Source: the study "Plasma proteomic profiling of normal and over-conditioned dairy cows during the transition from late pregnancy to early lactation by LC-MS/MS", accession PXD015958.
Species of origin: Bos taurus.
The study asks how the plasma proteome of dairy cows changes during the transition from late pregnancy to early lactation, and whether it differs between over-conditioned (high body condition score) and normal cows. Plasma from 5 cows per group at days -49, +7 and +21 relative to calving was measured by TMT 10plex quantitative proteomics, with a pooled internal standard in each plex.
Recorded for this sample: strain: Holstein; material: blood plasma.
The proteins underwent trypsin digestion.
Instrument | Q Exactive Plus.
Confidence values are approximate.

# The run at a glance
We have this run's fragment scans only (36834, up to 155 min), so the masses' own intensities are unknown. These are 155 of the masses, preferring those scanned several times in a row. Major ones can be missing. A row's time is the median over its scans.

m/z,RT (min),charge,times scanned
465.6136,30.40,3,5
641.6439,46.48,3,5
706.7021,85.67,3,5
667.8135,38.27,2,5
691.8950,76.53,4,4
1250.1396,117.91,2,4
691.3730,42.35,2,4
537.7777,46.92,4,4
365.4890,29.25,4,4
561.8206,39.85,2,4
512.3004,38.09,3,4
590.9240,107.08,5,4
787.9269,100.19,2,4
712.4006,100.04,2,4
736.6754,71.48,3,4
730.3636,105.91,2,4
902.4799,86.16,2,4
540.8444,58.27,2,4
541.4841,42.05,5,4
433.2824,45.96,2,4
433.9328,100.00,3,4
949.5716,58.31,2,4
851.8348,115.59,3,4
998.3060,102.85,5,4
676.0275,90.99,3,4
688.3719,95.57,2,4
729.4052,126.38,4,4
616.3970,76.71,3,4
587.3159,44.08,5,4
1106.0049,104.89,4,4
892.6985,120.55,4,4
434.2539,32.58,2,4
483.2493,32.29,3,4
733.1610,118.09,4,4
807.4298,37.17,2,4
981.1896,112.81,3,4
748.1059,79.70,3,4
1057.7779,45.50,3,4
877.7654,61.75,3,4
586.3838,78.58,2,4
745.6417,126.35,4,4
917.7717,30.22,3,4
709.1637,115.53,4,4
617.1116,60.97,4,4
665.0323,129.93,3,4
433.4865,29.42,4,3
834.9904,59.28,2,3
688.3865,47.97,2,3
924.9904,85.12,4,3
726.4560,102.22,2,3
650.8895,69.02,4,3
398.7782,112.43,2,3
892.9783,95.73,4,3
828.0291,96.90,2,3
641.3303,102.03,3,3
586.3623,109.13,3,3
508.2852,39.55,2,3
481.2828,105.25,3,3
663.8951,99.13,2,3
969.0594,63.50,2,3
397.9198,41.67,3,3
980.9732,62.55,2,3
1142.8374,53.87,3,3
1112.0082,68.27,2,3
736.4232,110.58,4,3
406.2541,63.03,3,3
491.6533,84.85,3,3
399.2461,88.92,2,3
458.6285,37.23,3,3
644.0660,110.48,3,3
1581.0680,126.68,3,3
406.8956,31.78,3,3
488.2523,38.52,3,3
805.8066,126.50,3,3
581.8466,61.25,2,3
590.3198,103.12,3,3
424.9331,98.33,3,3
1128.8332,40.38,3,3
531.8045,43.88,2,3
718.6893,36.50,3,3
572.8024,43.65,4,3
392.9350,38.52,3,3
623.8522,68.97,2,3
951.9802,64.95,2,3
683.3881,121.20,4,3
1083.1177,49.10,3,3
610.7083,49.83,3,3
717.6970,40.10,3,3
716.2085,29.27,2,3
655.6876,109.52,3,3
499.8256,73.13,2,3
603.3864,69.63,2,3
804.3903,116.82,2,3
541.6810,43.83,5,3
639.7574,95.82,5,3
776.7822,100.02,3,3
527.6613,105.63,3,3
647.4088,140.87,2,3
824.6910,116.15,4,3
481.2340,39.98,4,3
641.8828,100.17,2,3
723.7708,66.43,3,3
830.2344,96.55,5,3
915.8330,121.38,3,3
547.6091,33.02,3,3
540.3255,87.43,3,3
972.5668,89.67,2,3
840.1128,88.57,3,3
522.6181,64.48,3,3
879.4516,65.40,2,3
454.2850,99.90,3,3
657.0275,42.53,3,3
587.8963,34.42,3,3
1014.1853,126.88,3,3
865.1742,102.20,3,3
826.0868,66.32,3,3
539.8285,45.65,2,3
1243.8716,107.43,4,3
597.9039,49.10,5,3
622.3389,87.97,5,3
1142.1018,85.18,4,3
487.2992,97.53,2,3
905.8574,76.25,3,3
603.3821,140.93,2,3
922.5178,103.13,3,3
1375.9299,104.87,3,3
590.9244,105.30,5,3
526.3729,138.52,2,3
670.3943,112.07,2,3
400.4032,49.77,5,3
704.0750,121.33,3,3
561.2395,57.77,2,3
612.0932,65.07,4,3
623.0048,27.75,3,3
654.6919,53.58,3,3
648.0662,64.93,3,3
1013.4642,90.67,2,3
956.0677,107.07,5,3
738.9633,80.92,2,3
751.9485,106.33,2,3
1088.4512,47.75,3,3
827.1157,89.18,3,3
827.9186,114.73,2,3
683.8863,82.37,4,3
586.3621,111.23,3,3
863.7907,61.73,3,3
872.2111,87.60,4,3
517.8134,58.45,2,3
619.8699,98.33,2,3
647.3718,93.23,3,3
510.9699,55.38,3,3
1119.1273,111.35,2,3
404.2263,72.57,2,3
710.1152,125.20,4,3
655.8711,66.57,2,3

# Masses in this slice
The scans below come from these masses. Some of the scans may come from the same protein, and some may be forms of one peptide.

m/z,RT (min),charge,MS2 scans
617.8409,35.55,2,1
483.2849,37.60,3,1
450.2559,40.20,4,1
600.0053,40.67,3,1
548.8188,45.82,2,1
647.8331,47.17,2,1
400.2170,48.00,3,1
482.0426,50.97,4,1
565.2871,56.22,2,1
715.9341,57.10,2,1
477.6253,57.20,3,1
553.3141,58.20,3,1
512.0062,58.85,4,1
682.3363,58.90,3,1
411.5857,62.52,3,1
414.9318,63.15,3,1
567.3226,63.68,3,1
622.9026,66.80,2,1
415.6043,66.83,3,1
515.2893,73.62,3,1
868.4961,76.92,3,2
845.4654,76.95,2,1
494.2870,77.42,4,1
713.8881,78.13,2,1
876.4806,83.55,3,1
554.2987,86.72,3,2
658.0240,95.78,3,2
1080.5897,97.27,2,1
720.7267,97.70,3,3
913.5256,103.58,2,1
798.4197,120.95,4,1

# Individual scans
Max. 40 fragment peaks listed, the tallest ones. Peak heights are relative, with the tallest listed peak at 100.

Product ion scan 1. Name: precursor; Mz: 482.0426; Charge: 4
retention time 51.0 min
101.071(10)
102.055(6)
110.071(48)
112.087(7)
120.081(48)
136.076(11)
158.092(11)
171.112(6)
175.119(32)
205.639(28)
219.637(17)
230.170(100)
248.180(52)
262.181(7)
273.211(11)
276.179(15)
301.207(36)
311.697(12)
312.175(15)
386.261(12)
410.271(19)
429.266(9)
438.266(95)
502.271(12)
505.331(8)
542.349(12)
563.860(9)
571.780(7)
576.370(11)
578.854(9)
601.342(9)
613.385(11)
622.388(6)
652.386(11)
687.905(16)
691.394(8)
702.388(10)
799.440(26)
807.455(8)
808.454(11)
Candidate: (tmt)-AHIAFK(tmt)PTVAQQR (confidence 99%)
Protein: Inter-alpha-trypsin inhibitor heavy chain 2 (ITIH2, A0AAA9RW75)
Labelled peaks: 101.07 (immonium Q), 110.07 (immonium H), 112.09 (immonium R-NH3), 120.08 (immonium F), 158.09 (y1-NH3), 171.11 (internal-VA), 175.12 (y1), 219.64 (b2^2+), 230.17 (tag ion), 273.21 (a1), 276.18 (b3^2+), 301.21 (b1), 311.70 (b4^2+), 410.27 (a2), 438.27 (b2), 502.27 (y4), 505.33 (internal-FK(tmt)), 563.86 (b6^2+), 576.37 (internal-AFK(tmt)), 578.85 (y8^2+), 601.34 (y5), 622.39 (b4), 652.39 (y9^2+), 687.91 (y10^2+), 702.39 (y6), 799.44 (y7)

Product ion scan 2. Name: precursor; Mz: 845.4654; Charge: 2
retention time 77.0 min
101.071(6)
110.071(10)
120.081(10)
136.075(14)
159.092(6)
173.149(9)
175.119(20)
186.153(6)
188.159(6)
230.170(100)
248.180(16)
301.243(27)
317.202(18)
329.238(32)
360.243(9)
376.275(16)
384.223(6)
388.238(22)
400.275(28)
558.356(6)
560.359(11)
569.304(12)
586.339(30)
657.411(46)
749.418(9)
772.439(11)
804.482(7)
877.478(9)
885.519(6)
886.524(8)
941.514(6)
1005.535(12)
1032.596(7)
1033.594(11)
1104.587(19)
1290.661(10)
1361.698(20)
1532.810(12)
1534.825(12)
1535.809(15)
Candidate: (tmt)-VAHNNLM(ox)AM(ox)AK(tmt) (confidence 15%); or (tmt)-VAH(ox)NNLMAM(ox)AK(tmt) (confidence 10%); or (tmt)-VAH(ox)NNLM(ox)AMAK(tmt) (confidence 5%)
These differ only in where the modification sits.
Protein: Complement C4 (C4, P01030), if the peptide is right
Labelled peaks for the first candidate: 110.07 (immonium H), 230.17 (tag ion), 301.24 (a1), 329.24 (b1), 376.28 (y1), 400.28 (b2)

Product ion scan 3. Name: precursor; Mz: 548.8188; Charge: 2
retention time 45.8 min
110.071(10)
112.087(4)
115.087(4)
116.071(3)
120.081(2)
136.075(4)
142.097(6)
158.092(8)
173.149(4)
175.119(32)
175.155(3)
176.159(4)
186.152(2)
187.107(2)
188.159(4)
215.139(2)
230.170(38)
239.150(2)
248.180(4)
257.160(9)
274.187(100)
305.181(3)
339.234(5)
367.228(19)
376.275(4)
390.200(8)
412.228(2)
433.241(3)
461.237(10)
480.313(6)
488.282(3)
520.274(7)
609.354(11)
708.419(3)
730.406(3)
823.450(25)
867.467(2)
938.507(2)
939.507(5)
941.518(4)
Candidate: (tmt)-HLEVDVR (confidence 99%)
Protein: Inter-alpha-trypsin inhibitor heavy chain 2 (ITIH2, A0AAA9RW75)
Labelled peaks: 110.07 (immonium H), 112.09 (immonium R-NH3), 158.09 (y1-NH3), 175.12 (y1), 230.17 (tag ion), 257.16 (y2-NH3), 274.19 (y2), 339.23 (a1), 367.23 (b1), 412.23 (b5^2+), 480.31 (b2), 488.28 (y4), 609.35 (b3), 708.42 (b4), 730.41 (y6), 823.45 (b5)

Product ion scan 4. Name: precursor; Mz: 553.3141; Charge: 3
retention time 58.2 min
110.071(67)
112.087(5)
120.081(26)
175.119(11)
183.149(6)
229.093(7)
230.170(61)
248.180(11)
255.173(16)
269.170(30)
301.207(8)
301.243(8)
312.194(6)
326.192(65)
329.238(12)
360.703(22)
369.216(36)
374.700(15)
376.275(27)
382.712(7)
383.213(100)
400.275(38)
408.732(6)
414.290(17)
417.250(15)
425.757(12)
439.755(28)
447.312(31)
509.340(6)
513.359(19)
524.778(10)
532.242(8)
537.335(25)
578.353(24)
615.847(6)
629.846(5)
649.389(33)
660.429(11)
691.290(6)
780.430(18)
Candidate: (tmt)-VAHNNLMAMAK(tmt) (confidence 99%)
Protein: Complement C4 (C4, P01030)
Labelled peaks: 110.07 (immonium H), 229.09 (internal-NN), 230.17 (tag ion), 269.17 (b3^2+), 301.24 (a1), 326.19 (b4^2+), 329.24 (b1), 374.70 (b5-NH3^2+), 376.28 (y1), 383.21 (b5^2+), 400.28 (b2), 439.76 (b6^2+), 447.31 (y2), 509.34 (a3), 537.34 (b3), 578.35 (y3), 649.39 (y4), 780.43 (y5)

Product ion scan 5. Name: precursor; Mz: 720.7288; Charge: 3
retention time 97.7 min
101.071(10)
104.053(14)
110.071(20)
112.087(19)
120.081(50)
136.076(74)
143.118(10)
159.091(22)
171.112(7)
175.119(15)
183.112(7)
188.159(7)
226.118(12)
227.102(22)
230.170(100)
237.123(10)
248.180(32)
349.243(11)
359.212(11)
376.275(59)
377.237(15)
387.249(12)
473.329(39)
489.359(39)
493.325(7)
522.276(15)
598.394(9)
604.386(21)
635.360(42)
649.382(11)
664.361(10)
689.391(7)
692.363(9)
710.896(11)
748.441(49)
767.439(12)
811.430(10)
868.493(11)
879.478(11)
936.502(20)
Candidate: (tmt)-EYLIMGLDGATYDLK(tmt) (confidence 99%)
Protein: Complement C4 (C4, P01030)
Labelled peaks: 104.05 (immonium M), 136.08 (immonium Y), 143.12 (internal-GL-CO), 171.11 (internal-GL), 230.17 (tag ion), 359.21 (b1), 376.28 (y1), 489.36 (y2), 522.28 (b2), 604.39 (y3), 635.36 (b3), 748.44 (b4), 811.43 (y13-NH3^2+), 868.49 (y5), 879.48 (b5), 936.50 (b6)

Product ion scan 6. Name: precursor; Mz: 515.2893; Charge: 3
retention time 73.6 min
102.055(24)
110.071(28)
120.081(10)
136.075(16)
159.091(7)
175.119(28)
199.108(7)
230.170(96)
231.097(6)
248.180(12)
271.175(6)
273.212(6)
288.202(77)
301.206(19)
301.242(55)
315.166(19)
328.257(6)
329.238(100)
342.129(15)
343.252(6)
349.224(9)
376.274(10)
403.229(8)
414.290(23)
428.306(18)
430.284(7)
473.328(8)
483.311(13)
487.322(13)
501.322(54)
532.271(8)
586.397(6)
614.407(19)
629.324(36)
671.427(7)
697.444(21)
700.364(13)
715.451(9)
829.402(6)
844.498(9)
Candidate: (tmt)-ALSLTEAPEDLR (confidence 99%)
Protein: Complement C4 (C4, P01030)
Labelled peaks: 102.06 (immonium E), 175.12 (y1), 230.17 (tag ion), 231.10 (internal-TE), 271.18 (y2-NH3), 273.21 (a1), 288.20 (y2), 301.21 (b1), 315.17 (y5^2+), 342.13 (internal-PED), 403.23 (y3), 414.29 (b2), 473.33 (a3), 483.31 (b3-H2O), 501.32 (b3), 532.27 (y4), 614.41 (b4), 629.32 (y5), 697.44 (b5-H2O), 700.36 (y6), 715.45 (b5), 829.40 (y7), 844.50 (b6)

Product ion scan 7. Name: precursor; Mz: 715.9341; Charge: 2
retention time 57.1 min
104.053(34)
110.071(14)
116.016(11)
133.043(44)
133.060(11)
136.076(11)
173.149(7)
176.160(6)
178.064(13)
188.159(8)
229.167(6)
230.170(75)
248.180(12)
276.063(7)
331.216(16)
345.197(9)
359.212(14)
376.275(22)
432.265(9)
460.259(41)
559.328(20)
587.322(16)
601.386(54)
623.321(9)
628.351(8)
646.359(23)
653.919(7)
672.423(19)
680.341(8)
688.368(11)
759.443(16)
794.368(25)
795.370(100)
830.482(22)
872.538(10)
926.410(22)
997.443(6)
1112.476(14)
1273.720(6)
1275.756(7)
Candidate: (tmt)-TEVSIAPGAK(tmt) (confidence 99%)
Protein: Inter-alpha-trypsin inhibitor heavy chain 2 (ITIH2, A0AAA9RW75)
Labelled peaks: 230.17 (tag ion), 331.22 (b1), 376.28 (y1), 432.27 (a2), 460.26 (b2), 559.33 (b3), 601.39 (y4), 628.35 (b4-H2O), 646.36 (b4), 672.42 (y5), 759.44 (b5), 830.48 (b6), 872.54 (y7)

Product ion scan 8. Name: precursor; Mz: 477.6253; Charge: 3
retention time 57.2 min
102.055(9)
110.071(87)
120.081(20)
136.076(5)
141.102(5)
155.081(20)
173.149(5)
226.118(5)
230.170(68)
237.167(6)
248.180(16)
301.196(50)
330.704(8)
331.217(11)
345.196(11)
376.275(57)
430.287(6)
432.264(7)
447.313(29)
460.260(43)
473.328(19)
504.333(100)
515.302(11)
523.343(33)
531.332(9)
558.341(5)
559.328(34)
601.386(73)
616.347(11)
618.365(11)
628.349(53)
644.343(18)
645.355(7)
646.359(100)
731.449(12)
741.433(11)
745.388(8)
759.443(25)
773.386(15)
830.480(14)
Same neutral mass as scan 7, at another charge and at about the same time. Shared peaks include that scan's b1, b2, b3, b4, b5, b6, y1 and y4.
Candidate: (tmt)-TEVSIAPGAK(tmt) (confidence 99%)
Protein: Inter-alpha-trypsin inhibitor heavy chain 2 (ITIH2, A0AAA9RW75)
Labelled peaks: 102.06 (immonium E), 155.08 (internal-PG), 226.12 (internal-APG), 230.17 (tag ion), 301.20 (y4^2+), 331.22 (b1), 376.28 (y1), 430.29 (y2-NH3), 432.26 (a2), 447.31 (y2), 460.26 (b2), 504.33 (y3), 531.33 (a3), 559.33 (b3), 601.39 (y4), 618.37 (a4), 628.35 (b4-H2O), 646.36 (b4), 731.45 (a5), 741.43 (b5-H2O), 759.44 (b5), 830.48 (b6)

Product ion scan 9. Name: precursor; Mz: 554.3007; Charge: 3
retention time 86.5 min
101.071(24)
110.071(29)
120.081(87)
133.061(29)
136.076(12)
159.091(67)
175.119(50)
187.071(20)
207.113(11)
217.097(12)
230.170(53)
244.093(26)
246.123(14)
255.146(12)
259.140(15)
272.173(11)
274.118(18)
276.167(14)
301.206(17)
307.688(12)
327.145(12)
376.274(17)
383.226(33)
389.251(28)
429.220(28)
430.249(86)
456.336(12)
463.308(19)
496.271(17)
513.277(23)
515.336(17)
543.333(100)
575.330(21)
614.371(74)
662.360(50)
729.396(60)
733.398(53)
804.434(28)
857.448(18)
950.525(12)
Candidate: (tmt)-AELADQAASWLTR (confidence 99%)
Protein: Complement C4 (C4, P01030)
Labelled peaks: 101.07 (immonium Q), 159.09 (immonium W), 175.12 (y1), 187.07 (internal-AD), 230.17 (tag ion), 244.09 (internal-DQ), 246.12 (internal-SW-CO), 259.14 (y2-NH3), 274.12 (internal-SW), 276.17 (y2), 301.21 (b1), 389.25 (y3), 430.25 (b2), 515.34 (a3), 543.33 (b3), 575.33 (y4), 614.37 (b4), 662.36 (y5), 729.40 (b5), 733.40 (y6), 804.43 (y7), 857.45 (b6)

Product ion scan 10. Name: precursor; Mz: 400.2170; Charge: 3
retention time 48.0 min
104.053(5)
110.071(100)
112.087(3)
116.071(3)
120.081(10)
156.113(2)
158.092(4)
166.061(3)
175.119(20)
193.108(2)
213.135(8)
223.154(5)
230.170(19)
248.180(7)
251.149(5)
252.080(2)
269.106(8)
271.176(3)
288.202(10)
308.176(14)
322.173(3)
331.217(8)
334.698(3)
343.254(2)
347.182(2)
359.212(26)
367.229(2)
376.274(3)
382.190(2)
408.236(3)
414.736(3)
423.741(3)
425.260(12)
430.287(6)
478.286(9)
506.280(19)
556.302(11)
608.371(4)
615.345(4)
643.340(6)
Candidate: (tmt)-EFHMHLR (confidence 99%)
Protein: Complement C4 (C4, P01030)
Labelled peaks: 104.05 (immonium M), 110.07 (immonium H), 112.09 (immonium R-NH3), 120.08 (immonium F), 158.09 (y1-NH3), 175.12 (y1), 213.14 (y3^2+), 223.15 (internal-HL-CO), 230.17 (tag ion), 251.15 (internal-HL), 269.11 (internal-HM), 271.18 (y2-NH3), 288.20 (y2), 322.17 (b3^2+), 331.22 (a1), 347.18 (y5^2+), 359.21 (b1), 382.19 (internal-MHL), 408.24 (y3-NH3), 425.26 (y3), 478.29 (a2), 506.28 (b2), 556.30 (y4), 615.35 (a3), 643.34 (b3)

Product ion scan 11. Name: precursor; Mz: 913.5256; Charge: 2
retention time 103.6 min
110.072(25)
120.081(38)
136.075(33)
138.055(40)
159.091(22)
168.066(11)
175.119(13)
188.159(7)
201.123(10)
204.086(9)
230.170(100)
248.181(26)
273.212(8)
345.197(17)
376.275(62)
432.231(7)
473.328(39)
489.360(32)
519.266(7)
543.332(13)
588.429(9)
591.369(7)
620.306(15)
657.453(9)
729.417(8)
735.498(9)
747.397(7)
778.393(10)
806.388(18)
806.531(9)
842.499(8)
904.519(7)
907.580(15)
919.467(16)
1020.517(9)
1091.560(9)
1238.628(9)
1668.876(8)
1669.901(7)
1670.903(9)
Candidate: (tmt)-DSSTWLTAFVLK(tmt) (confidence 99%)
Protein: Complement C4 (C4, P01030)
Labelled peaks: 120.08 (immonium F), 159.09 (immonium W), 230.17 (tag ion), 345.20 (b1), 376.28 (y1), 432.23 (b2), 489.36 (y2), 519.27 (b3), 588.43 (y3), 620.31 (b4), 735.50 (y4), 778.39 (a5), 806.39 (b5), 806.53 (y5), 904.52 (precursor-H2O^2+), 907.58 (y6), 919.47 (b6), 1020.52 (b7), 1091.56 (b8), 1238.63 (b9)

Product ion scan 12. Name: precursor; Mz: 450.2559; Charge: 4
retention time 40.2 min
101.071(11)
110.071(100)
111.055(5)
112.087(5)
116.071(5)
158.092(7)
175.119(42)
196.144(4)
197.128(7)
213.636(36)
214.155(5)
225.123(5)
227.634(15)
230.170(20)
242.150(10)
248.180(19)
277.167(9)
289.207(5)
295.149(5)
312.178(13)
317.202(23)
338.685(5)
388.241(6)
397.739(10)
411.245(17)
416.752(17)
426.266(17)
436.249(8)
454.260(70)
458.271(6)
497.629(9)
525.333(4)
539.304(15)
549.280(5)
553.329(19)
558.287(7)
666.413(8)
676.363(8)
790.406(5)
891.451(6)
Candidate: (tmt)-SHVLQLTNHQVHR (confidence 99%)
Protein: Complement C4 (C4, P01030)
Labelled peaks: 101.07 (immonium Q), 110.07 (immonium H), 112.09 (immonium R-NH3), 158.09 (y1-NH3), 175.12 (y1), 214.16 (internal-LQ-CO), 227.63 (b2^2+), 230.17 (tag ion), 242.15 (internal-LQ), 277.17 (b3^2+), 289.21 (a1), 295.15 (y2-NH3), 312.18 (y2), 317.20 (b1), 338.69 (y5^2+), 397.74 (b5^2+), 411.25 (y3), 426.27 (a2), 436.25 (b2-H2O), 454.26 (b2), 525.33 (a3), 539.30 (y4), 553.33 (b3), 558.29 (y9-NH3^2+), 666.41 (b4), 676.36 (y5), 790.41 (y6), 891.45 (y7)

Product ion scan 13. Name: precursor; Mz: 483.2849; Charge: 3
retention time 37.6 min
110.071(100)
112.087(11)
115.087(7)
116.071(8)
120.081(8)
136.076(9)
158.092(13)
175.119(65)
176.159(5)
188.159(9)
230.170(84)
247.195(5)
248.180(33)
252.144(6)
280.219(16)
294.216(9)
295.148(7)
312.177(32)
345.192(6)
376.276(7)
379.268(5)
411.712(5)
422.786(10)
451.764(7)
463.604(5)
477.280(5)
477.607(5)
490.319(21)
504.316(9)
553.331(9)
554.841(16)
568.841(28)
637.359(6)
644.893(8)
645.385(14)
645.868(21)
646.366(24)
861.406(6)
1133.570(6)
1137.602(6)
Candidate: (tmt)-K(tmt)LGSYEHR (confidence 99%)
Protein: Inter-alpha-trypsin inhibitor heavy chain 2 (ITIH2, A0AAA9RW75)
Labelled peaks: 110.07 (immonium H), 112.09 (immonium R-NH3), 136.08 (immonium Y), 158.09 (y1-NH3), 175.12 (y1), 230.17 (tag ion), 294.22 (b1^2+), 295.15 (y2-NH3), 312.18 (y2), 379.27 (b3^2+), 422.79 (b4^2+), 477.28 (precursor-H2O^3+), 477.61 (precursor-NH3^3+), 504.32 (b5^2+), 568.84 (b6^2+), 637.36 (b7^2+), 861.41 (y7)

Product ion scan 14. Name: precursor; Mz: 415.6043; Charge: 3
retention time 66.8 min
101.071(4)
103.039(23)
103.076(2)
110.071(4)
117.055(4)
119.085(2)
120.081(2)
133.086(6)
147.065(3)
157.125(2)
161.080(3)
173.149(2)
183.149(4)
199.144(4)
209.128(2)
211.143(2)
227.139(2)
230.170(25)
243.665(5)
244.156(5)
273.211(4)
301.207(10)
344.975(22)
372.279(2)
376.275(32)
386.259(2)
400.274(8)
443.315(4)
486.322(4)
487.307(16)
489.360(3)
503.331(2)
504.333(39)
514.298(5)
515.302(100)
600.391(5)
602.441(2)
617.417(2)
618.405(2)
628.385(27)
Candidate: (tmt)-AVDLIQK(tmt) (confidence 99%)
Protein: Complement C4 (C4, P01030) (or a close relative)
Labelled peaks: 101.07 (immonium Q), 230.17 (tag ion), 244.16 (y2-NH3^2+), 273.21 (a1), 301.21 (b1), 372.28 (a2), 376.28 (y1), 400.27 (b2), 486.32 (y2-H2O), 487.31 (a3), 504.33 (y2), 515.30 (b3), 600.39 (y3-NH3), 617.42 (y3), 628.39 (b4)

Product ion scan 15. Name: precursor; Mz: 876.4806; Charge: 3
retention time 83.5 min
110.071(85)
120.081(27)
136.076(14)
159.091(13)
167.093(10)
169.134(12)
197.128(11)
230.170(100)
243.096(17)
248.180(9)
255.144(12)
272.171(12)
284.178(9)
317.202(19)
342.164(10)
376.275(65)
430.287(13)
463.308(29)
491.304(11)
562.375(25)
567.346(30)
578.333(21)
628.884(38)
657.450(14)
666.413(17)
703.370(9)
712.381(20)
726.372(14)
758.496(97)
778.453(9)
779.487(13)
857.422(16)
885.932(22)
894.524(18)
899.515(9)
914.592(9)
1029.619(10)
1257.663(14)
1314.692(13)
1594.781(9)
Candidate: (tmt)-SLHVLDTFDGHFDGVPVVSK(tmt) (confidence 99%)
Protein: Inter-alpha-trypsin inhibitor heavy chain 2 (ITIH2, A0AAA9RW75)
Labelled peaks: 110.07 (immonium H), 120.08 (immonium F), 169.13 (internal-VP-CO), 197.13 (internal-VP), 230.17 (tag ion), 284.18 (b3^2+), 317.20 (b1), 376.28 (y1), 430.29 (b2), 463.31 (y2), 562.38 (y3), 567.35 (b3), 666.41 (b4), 726.37 (b11^2+), 758.50 (y5), 779.49 (b5), 857.42 (b13^2+), 885.93 (b14^2+), 894.52 (b6), 914.59 (y7), 1029.62 (y8), 1257.66 (b9), 1314.69 (b10)

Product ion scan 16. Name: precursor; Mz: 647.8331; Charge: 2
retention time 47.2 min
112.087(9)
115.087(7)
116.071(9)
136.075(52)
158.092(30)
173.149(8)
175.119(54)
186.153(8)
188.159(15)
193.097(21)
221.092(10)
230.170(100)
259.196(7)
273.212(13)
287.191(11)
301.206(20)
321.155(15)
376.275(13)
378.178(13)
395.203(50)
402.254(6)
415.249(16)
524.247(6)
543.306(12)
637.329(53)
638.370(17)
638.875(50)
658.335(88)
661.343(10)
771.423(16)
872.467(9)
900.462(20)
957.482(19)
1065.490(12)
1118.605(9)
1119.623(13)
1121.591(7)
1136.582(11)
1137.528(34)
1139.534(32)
Candidate: (tmt)-GQQDLEGYR (confidence 99%)
Protein: Complement C4 (C4, P01030)
Labelled peaks: 112.09 (immonium R-NH3), 136.08 (immonium Y), 158.09 (y1-NH3), 175.12 (y1), 193.10 (internal-GY-CO), 221.09 (internal-GY), 230.17 (tag ion), 259.20 (a1), 287.19 (b1), 321.16 (y2-NH3), 378.18 (y3-NH3), 395.20 (y3), 415.25 (b2), 524.25 (y4), 543.31 (b3), 637.33 (y5), 658.34 (b4), 771.42 (b5), 872.47 (a6), 900.46 (b6), 957.48 (b7)

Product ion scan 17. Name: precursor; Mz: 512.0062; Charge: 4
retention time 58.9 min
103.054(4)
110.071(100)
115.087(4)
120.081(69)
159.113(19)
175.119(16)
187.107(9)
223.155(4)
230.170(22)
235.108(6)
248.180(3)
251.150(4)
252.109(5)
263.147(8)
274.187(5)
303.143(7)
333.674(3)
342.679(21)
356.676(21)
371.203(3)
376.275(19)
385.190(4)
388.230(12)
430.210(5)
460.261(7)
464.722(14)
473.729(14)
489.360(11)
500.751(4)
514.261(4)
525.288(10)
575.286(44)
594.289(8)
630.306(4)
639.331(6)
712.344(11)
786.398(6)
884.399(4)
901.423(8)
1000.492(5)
Candidate: (tmt)-TEDHFSVVDFNHNVR (confidence 99%)
Protein: Inter-alpha-trypsin inhibitor heavy chain 2 (ITIH2, A0AAA9RW75)
Labelled peaks: 110.07 (immonium H), 120.08 (immonium F), 159.11 (internal-SV-CO), 175.12 (y1), 187.11 (internal-SV), 230.17 (tag ion), 235.11 (internal-FS), 252.11 (internal-NH), 263.15 (y4^2+), 274.19 (y2), 356.68 (b4^2+), 371.20 (y3-NH3), 385.19 (y6-NH3^2+), 388.23 (y3), 430.21 (b5^2+), 460.26 (b2), 464.72 (b6-H2O^2+), 473.73 (b6^2+), 500.75 (y8^2+), 525.29 (y4), 575.29 (b3), 630.31 (b9^2+), 639.33 (y5), 712.34 (b4), 786.40 (y6), 884.40 (y7-NH3), 901.42 (y7), 1000.49 (y8)

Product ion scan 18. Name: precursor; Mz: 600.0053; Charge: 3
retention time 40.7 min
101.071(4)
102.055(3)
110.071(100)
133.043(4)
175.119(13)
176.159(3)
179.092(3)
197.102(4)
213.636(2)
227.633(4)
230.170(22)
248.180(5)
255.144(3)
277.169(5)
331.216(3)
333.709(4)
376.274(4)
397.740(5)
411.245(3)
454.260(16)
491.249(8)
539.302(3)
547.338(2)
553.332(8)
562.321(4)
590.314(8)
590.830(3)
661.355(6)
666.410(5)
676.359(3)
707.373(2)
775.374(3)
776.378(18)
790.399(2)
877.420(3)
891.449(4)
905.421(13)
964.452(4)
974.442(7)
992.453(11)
The same neutral mass as scan 12, at another charge and at about the same time. Shared peaks include that scan's b4, b5^2+, y1, y3, y4, y5, y6 and y7.
Candidate: (tmt)-SHVLQLTNHQVHR (confidence 99%)
Protein: Complement C4 (C4, P01030)
Labelled peaks: 101.07 (immonium Q), 110.07 (immonium H), 175.12 (y1), 227.63 (b2^2+), 230.17 (tag ion), 277.17 (b3^2+), 333.71 (b4^2+), 397.74 (b5^2+), 411.25 (y3), 454.26 (b2), 539.30 (y4), 553.33 (b3), 666.41 (b4), 676.36 (y5), 790.40 (y6), 891.45 (y7)

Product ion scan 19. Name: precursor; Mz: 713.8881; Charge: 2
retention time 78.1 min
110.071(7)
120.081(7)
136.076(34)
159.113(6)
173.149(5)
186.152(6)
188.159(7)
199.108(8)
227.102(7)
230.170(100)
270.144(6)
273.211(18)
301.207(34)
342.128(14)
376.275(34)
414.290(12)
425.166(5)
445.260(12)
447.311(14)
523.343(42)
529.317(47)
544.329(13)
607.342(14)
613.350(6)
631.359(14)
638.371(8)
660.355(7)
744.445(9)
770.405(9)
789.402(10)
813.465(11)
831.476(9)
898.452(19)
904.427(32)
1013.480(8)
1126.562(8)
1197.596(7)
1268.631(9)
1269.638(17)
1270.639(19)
Candidate: (tmt)-ALDMEDFK(tmt) (confidence 99%)
Protein: Inter-alpha-trypsin inhibitor heavy chain 2 (ITIH2, A0AAA9RW75)
Labelled peaks: 120.08 (immonium F), 230.17 (tag ion), 273.21 (a1), 301.21 (b1), 376.28 (y1), 414.29 (b2), 523.34 (y2), 529.32 (b3), 638.37 (y3), 660.36 (b4), 789.40 (b5), 898.45 (y5), 904.43 (b6), 1013.48 (y6), 1126.56 (y7)

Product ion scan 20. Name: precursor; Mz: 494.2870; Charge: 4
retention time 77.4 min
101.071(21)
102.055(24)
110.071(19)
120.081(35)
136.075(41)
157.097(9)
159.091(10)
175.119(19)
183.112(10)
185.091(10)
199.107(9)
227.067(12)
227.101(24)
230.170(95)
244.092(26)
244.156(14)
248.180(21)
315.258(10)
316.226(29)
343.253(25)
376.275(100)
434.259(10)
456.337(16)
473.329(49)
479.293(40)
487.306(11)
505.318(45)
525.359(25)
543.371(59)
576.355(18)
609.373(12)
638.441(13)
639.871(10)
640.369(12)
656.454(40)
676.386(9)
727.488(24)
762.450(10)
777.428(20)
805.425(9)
Candidate: (tmt)-ILSLAQDQVGGSAEK(tmt) (confidence 99%)
Protein: Complement C4 (C4, P01030)
Labelled peaks: 101.07 (immonium Q), 102.06 (immonium E), 157.10 (internal-VG), 230.17 (tag ion), 244.09 (internal-QD), 244.16 (y2-H2O^2+), 315.26 (a1), 343.25 (b1), 376.28 (y1), 456.34 (b2), 487.31 (y2-H2O), 505.32 (y2), 525.36 (b3-H2O), 543.37 (b3), 576.36 (y3), 638.44 (b4-H2O), 656.45 (b4), 727.49 (b5), 777.43 (y6)

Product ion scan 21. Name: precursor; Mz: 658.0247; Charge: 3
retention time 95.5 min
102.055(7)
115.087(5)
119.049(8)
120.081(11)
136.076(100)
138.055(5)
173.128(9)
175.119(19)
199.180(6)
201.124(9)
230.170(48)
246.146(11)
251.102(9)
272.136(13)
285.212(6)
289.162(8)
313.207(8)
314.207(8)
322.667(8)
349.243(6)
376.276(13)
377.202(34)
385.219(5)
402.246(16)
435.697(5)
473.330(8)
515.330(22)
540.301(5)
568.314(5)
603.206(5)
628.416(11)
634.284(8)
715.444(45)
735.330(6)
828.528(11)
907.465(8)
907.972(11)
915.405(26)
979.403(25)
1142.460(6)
Candidate: unassigned
Some peaks fit a peptide that may have been co-isolated: (tmt)-M(ox)PC(cam)TEDYLSLILNR, 3+, precursor 657.34. Ions: 175.12 (y1), 289.16 (y2), 402.25 (y3), 515.33 (y4), 628.42 (y5), 634.28 (b3), 715.44 (y6), 828.53 (y7), 979.40 (b6)

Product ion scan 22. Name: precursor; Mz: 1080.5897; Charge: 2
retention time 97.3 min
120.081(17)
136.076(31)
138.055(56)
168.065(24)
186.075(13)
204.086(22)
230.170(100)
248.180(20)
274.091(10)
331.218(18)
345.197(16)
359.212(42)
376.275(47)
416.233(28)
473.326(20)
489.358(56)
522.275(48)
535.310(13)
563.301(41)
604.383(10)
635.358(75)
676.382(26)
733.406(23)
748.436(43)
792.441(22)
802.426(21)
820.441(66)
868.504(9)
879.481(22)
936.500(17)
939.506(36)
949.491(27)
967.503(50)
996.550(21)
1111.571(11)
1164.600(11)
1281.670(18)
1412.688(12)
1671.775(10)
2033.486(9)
Same neutral mass as scan 5, at another charge and at about the same time. Shared peaks include that scan's b3, b4, b5, b6, y1, y2, y3 and y5.
Candidate: (tmt)-EYLIMGLDGATYDLK(tmt) (confidence 99%)
Protein: Complement C4 (C4, P01030)
Labelled peaks: 136.08 (immonium Y), 230.17 (tag ion), 331.22 (a1), 359.21 (b1), 376.28 (y1), 489.36 (y2), 522.28 (b2), 604.38 (y3), 635.36 (b3), 748.44 (b4), 868.50 (y5), 879.48 (b5), 936.50 (b6), 996.55 (y7), 1111.57 (y8), 1164.60 (b8), 1281.67 (y10)

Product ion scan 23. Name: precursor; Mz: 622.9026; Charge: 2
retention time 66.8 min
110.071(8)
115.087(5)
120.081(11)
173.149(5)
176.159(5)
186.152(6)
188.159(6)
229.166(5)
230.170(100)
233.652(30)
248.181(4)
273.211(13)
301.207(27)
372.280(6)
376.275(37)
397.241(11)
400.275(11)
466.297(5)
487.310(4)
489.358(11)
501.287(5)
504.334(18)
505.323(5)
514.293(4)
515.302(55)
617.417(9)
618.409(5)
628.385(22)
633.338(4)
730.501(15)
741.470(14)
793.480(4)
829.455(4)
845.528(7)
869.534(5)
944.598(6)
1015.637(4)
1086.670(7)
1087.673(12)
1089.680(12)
The same neutral mass as scan 14, in a different charge state and at about the same time. Shared peaks include that scan's b1, b2, b3, b4, y1, y2 and y3.
Candidate: (tmt)-AVDLIQK(tmt) (confidence 99%)
Protein: Complement C4 (C4, P01030) (or a close relative)
Labelled peaks: 230.17 (tag ion), 273.21 (a1), 301.21 (b1), 372.28 (a2), 376.28 (y1), 400.28 (b2), 487.31 (a3), 504.33 (y2), 515.30 (b3), 617.42 (y3), 628.39 (b4), 730.50 (y4), 741.47 (b5), 845.53 (y5), 869.53 (b6), 944.60 (y6)

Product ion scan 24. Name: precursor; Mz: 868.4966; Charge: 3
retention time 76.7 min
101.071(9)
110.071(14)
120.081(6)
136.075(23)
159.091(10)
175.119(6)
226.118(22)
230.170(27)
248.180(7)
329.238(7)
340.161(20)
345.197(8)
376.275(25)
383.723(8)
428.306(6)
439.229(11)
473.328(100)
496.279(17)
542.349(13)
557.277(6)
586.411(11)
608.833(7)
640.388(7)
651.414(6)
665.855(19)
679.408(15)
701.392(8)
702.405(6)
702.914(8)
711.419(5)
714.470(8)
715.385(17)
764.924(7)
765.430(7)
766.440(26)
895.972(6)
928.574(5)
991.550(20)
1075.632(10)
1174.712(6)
Candidate: (tmt)-VVNHSPQPQNVVFDVQIPK(tmt) (confidence 99%)
Protein: Inter-alpha-trypsin inhibitor heavy chain 2 (ITIH2, A0AAA9RW75)
Labelled peaks: 101.07 (immonium Q), 110.07 (immonium H), 120.08 (immonium F), 226.12 (internal-PQ), 230.17 (tag ion), 329.24 (b1), 340.16 (internal-PQN), 376.28 (y1), 383.72 (b5^2+), 428.31 (b2), 439.23 (internal-PQNV), 473.33 (y2), 496.28 (b7^2+), 542.35 (b3), 586.41 (y3), 608.83 (b9^2+), 651.41 (a4), 665.86 (b10^2+), 679.41 (b4), 714.47 (y4), 715.39 (b11^2+), 764.92 (b12^2+), 765.43 (b12^2+ isotope), 766.44 (b5), 895.97 (b14^2+), 991.55 (b7), 1075.63 (y7), 1174.71 (y8)

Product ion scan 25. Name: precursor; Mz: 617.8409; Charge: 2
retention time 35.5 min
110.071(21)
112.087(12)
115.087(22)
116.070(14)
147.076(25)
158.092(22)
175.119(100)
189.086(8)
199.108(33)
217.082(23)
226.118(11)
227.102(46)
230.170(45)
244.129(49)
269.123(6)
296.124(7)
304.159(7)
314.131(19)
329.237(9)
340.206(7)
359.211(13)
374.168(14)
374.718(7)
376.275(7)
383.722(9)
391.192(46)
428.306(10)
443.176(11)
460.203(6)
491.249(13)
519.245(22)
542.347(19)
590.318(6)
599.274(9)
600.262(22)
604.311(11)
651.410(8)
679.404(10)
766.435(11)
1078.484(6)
Relative to scan 24, the neutral mass is about 1368.80 Da lighter. Shared peaks include that scan's b1, b2, b3, b4, b5 and b5^2+.
Candidate: (tmt)-VVNHSPQPQ (confidence 99%)
Protein: Inter-alpha-trypsin inhibitor heavy chain 2 (ITIH2, A0AAA9RW75)
Labelled peaks: 110.07 (immonium H), 147.08 (y1), 226.12 (y2-H2O), 227.10 (y2-NH3), 230.17 (tag ion), 244.13 (y2), 329.24 (b1), 340.21 (b4^2+), 374.72 (b5-H2O^2+), 383.72 (b5^2+), 428.31 (b2), 542.35 (b3), 651.41 (a4), 679.40 (b4), 766.44 (b5)

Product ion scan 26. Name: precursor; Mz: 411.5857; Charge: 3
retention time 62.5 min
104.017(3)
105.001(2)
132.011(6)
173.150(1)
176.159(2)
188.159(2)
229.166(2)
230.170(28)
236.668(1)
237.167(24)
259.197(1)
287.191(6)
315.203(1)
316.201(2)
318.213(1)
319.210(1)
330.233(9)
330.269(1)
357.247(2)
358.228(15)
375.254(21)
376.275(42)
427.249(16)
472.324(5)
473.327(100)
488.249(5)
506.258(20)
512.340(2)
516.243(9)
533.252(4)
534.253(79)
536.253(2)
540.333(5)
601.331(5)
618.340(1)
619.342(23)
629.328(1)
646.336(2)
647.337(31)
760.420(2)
Candidate: (tmt)-GC(cam)LSLPK(tmt) (confidence 35%); or (tmt)-GC(cam)SLLPK(tmt) (confidence 20%)
These differ by one swap of neighbours.
Protein: Endophilin-B2 (SH3GLB2, A0A3Q1LLL1), if the peptide is right
Labelled peaks for the first candidate: 230.17 (tag ion), 237.17 (y2^2+), 259.20 (a1), 287.19 (b1), 376.28 (y1), 473.33 (y2), 619.34 (a4), 629.33 (b4-H2O), 647.34 (b4), 760.42 (b5)

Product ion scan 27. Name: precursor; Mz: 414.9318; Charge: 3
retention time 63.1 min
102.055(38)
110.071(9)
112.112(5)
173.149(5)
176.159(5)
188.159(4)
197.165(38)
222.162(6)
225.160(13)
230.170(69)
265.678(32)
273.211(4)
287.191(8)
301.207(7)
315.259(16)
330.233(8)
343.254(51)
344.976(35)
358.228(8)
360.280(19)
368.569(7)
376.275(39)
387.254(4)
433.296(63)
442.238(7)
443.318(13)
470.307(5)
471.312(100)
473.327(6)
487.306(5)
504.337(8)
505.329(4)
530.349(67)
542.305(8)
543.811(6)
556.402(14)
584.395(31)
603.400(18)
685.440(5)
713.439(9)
Candidate: (tmt)-LQLEPGK(tmt) (confidence 99%)
Protein: Complement C4 (C4, P01030)
Labelled peaks: 102.06 (immonium E), 230.17 (tag ion), 265.68 (y3^2+), 315.26 (a1), 343.25 (b1), 376.28 (y1), 433.30 (y2), 443.32 (a2), 471.31 (b2), 530.35 (y3), 556.40 (a3), 584.40 (b3), 685.44 (a4), 713.44 (b4)

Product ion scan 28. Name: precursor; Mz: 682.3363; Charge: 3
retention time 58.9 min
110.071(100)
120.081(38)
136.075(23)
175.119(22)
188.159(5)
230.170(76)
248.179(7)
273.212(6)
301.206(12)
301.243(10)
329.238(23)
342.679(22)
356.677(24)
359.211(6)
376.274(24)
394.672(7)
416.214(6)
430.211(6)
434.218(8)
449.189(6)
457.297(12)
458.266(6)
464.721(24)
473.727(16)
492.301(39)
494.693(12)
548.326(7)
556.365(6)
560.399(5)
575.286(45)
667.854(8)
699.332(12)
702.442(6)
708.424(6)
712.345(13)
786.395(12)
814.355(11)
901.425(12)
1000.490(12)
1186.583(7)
Same neutral mass as scan 17, in a different charge state and at about the same time. The peaks in common include that scan's b4, b4^2+, b5^2+, b6^2+, y1, y6, y7 and y8.
Candidate: (tmt)-TEDHFSVVDFNHNVR (confidence 99%)
Protein: Inter-alpha-trypsin inhibitor heavy chain 2 (ITIH2, A0AAA9RW75)
Labelled peaks: 110.07 (immonium H), 120.08 (immonium F), 175.12 (y1), 230.17 (tag ion), 356.68 (b4^2+), 430.21 (b5^2+), 464.72 (b6-H2O^2+), 473.73 (b6^2+), 575.29 (b3), 712.35 (b4), 786.40 (y6), 901.43 (y7), 1000.49 (y8), 1186.58 (y10)

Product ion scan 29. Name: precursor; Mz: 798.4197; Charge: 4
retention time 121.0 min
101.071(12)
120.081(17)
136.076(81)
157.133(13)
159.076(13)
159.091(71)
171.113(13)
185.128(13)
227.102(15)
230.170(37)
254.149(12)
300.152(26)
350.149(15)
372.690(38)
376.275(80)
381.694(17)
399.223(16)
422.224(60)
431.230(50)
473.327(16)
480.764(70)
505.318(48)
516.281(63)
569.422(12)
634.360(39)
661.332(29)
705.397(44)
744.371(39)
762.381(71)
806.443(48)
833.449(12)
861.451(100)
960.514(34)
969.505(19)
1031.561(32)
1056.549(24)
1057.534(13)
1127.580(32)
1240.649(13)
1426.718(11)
Candidate: (tmt)-STQDTVVALDALSAYWIASYTAEEK(tmt) (confidence 99%)
Protein: Complement C4 (C4, P01030)
Labelled peaks: 101.07 (immonium Q), 136.08 (immonium Y), 157.13 (internal-AL-CO), 159.08 (internal-SA), 159.09 (immonium W), 171.11 (internal-VA), 185.13 (internal-AL), 230.17 (tag ion), 300.15 (internal-ALD), 350.15 (internal-YW), 376.28 (y1), 399.22 (internal-VALD), 505.32 (y2), 634.36 (y3), 661.33 (b4), 705.40 (y4), 744.37 (b5-H2O), 762.38 (b5), 806.44 (y5), 833.45 (a6), 861.45 (b6), 960.51 (b7), 969.51 (y6), 1031.56 (b8), 1056.55 (y7), 1127.58 (y8), 1240.65 (y9), 1426.72 (y10)

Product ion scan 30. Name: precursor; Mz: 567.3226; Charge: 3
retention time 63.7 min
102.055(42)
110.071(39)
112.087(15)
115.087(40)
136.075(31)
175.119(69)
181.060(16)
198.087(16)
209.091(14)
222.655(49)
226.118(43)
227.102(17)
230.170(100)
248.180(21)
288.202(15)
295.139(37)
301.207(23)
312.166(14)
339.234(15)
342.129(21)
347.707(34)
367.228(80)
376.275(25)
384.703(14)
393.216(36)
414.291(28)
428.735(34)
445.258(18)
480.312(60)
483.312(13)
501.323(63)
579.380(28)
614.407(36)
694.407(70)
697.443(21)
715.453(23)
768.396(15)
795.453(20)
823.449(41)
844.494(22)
Against scan 6, the neutral mass is about 156.10 Da heavier. Recurring here: scan 6's b1, b2, b3, b4, b5, b6 and y1. Moved by the same mass, divided by the ion's charge: scan 6's y5^2+ to 393.22 (y6^2+ here).
Candidate: (tmt)-ALSLTEAPEDLRR (confidence 99%)
Protein: Complement C4 (C4, P01030)
Labelled peaks: 102.06 (immonium E), 112.09 (immonium R-NH3), 175.12 (y1), 222.66 (y3^2+), 230.17 (tag ion), 301.21 (b1), 342.13 (internal-PED), 384.70 (y6-NH3^2+), 393.22 (y6^2+), 414.29 (b2), 428.74 (y7^2+), 483.31 (b3-H2O), 501.32 (b3), 614.41 (b4), 697.44 (b5-H2O), 715.45 (b5), 768.40 (y6-NH3), 844.49 (b6)

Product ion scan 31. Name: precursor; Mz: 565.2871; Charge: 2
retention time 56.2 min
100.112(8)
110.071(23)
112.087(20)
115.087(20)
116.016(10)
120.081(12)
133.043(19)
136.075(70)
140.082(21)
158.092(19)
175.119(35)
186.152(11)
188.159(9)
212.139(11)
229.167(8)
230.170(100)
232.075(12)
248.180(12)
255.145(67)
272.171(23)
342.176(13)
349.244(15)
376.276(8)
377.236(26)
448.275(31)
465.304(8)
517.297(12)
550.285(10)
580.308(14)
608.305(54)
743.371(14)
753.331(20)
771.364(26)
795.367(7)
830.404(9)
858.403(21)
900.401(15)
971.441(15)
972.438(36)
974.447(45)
Candidate: (tmt)-FAC(cam)YSPR (confidence 99%)
Protein: Complement C4 (C4, P01030)
Labelled peaks: 112.09 (immonium R-NH3), 120.08 (immonium F), 133.04 (immonium C(cam)), 136.08 (immonium Y), 158.09 (y1-NH3), 175.12 (y1), 230.17 (tag ion), 232.08 (internal-AC(cam)), 255.15 (y2-NH3), 272.17 (y2), 342.18 (y3-NH3), 349.24 (a1), 377.24 (b1), 448.28 (b2), 580.31 (a3), 608.31 (b3), 743.37 (a4), 753.33 (y6), 771.36 (b4), 830.40 (a5), 858.40 (b5)

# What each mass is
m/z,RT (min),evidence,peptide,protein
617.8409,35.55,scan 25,(tmt)-VVNHSPQPQ,ITIH2
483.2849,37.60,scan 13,(tmt)-K(tmt)LGSYEHR,ITIH2
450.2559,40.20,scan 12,(tmt)-SHVLQLTNHQVHR,C4
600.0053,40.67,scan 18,(tmt)-SHVLQLTNHQVHR,C4
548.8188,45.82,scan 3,(tmt)-HLEVDVR,ITIH2
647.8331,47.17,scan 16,(tmt)-GQQDLEGYR,C4
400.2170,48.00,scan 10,(tmt)-EFHMHLR,C4
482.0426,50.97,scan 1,(tmt)-AHIAFK(tmt)PTVAQQR,ITIH2
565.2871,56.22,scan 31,(tmt)-FAC(cam)YSPR,C4
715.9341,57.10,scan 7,(tmt)-TEVSIAPGAK(tmt),ITIH2
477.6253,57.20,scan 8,(tmt)-TEVSIAPGAK(tmt),ITIH2
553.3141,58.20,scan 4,(tmt)-VAHNNLMAMAK(tmt),C4
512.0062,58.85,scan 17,(tmt)-TEDHFSVVDFNHNVR,ITIH2
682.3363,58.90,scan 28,(tmt)-TEDHFSVVDFNHNVR,ITIH2
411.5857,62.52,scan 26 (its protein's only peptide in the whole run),(tmt)-GC(cam)LSLPK(tmt) (only a guess),"SH3GLB2, if the peptide is right (rests on one peptide)"
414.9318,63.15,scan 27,(tmt)-LQLEPGK(tmt),C4
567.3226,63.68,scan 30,(tmt)-ALSLTEAPEDLRR,C4
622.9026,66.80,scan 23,(tmt)-AVDLIQK(tmt),C4 (or a close relative)
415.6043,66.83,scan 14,(tmt)-AVDLIQK(tmt),C4 (or a close relative)
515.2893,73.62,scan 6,(tmt)-ALSLTEAPEDLR,C4
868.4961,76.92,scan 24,(tmt)-VVNHSPQPQNVVFDVQIPK(tmt),ITIH2
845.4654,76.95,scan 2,(tmt)-VAHNNLM(ox)AM(ox)AK(tmt) (only a guess),"C4, if the peptide is right"
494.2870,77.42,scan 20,(tmt)-ILSLAQDQVGGSAEK(tmt),C4
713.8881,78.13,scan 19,(tmt)-ALDMEDFK(tmt),ITIH2
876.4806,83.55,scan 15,(tmt)-SLHVLDTFDGHFDGVPVVSK(tmt),ITIH2
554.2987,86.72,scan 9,(tmt)-AELADQAASWLTR,C4
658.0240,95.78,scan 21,unassigned,-
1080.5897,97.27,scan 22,(tmt)-EYLIMGLDGATYDLK(tmt),C4
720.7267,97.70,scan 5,(tmt)-EYLIMGLDGATYDLK(tmt),C4
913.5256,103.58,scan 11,(tmt)-DSSTWLTAFVLK(tmt),C4
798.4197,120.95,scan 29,(tmt)-STQDTVVALDALSAYWIASYTAEEK(tmt),C4

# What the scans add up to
- Scans 1, 3, 7, 8, 13, 15, 17, 19, 24, 25 and 28: 9 peptides of Inter-alpha-trypsin inhibitor heavy chain 2 (ITIH2, A0AAA9RW75). These scans cover residues 167-185, 232-249, 263-270, 281-287, 296-315, 320-332 and 415-429 of its 1019 residues.
- Scans 4, 5, 6, 9, 10, 11, 12, 14, 16, 18, 20, 22, 23, 27, 29, 30 and 31: 14 peptides of Complement C4 (C4, P01030). These scans cover residues 830-836, 1043-1049, 1071-1097, 1196-1219, 1276-1288, 1298-1322, 1338-1350, 1602-1610, 1613-1619 and 1672-1693 of its 1741 residues. 1 of the peptides could also come from a close relative. Scan 2 may belong here too.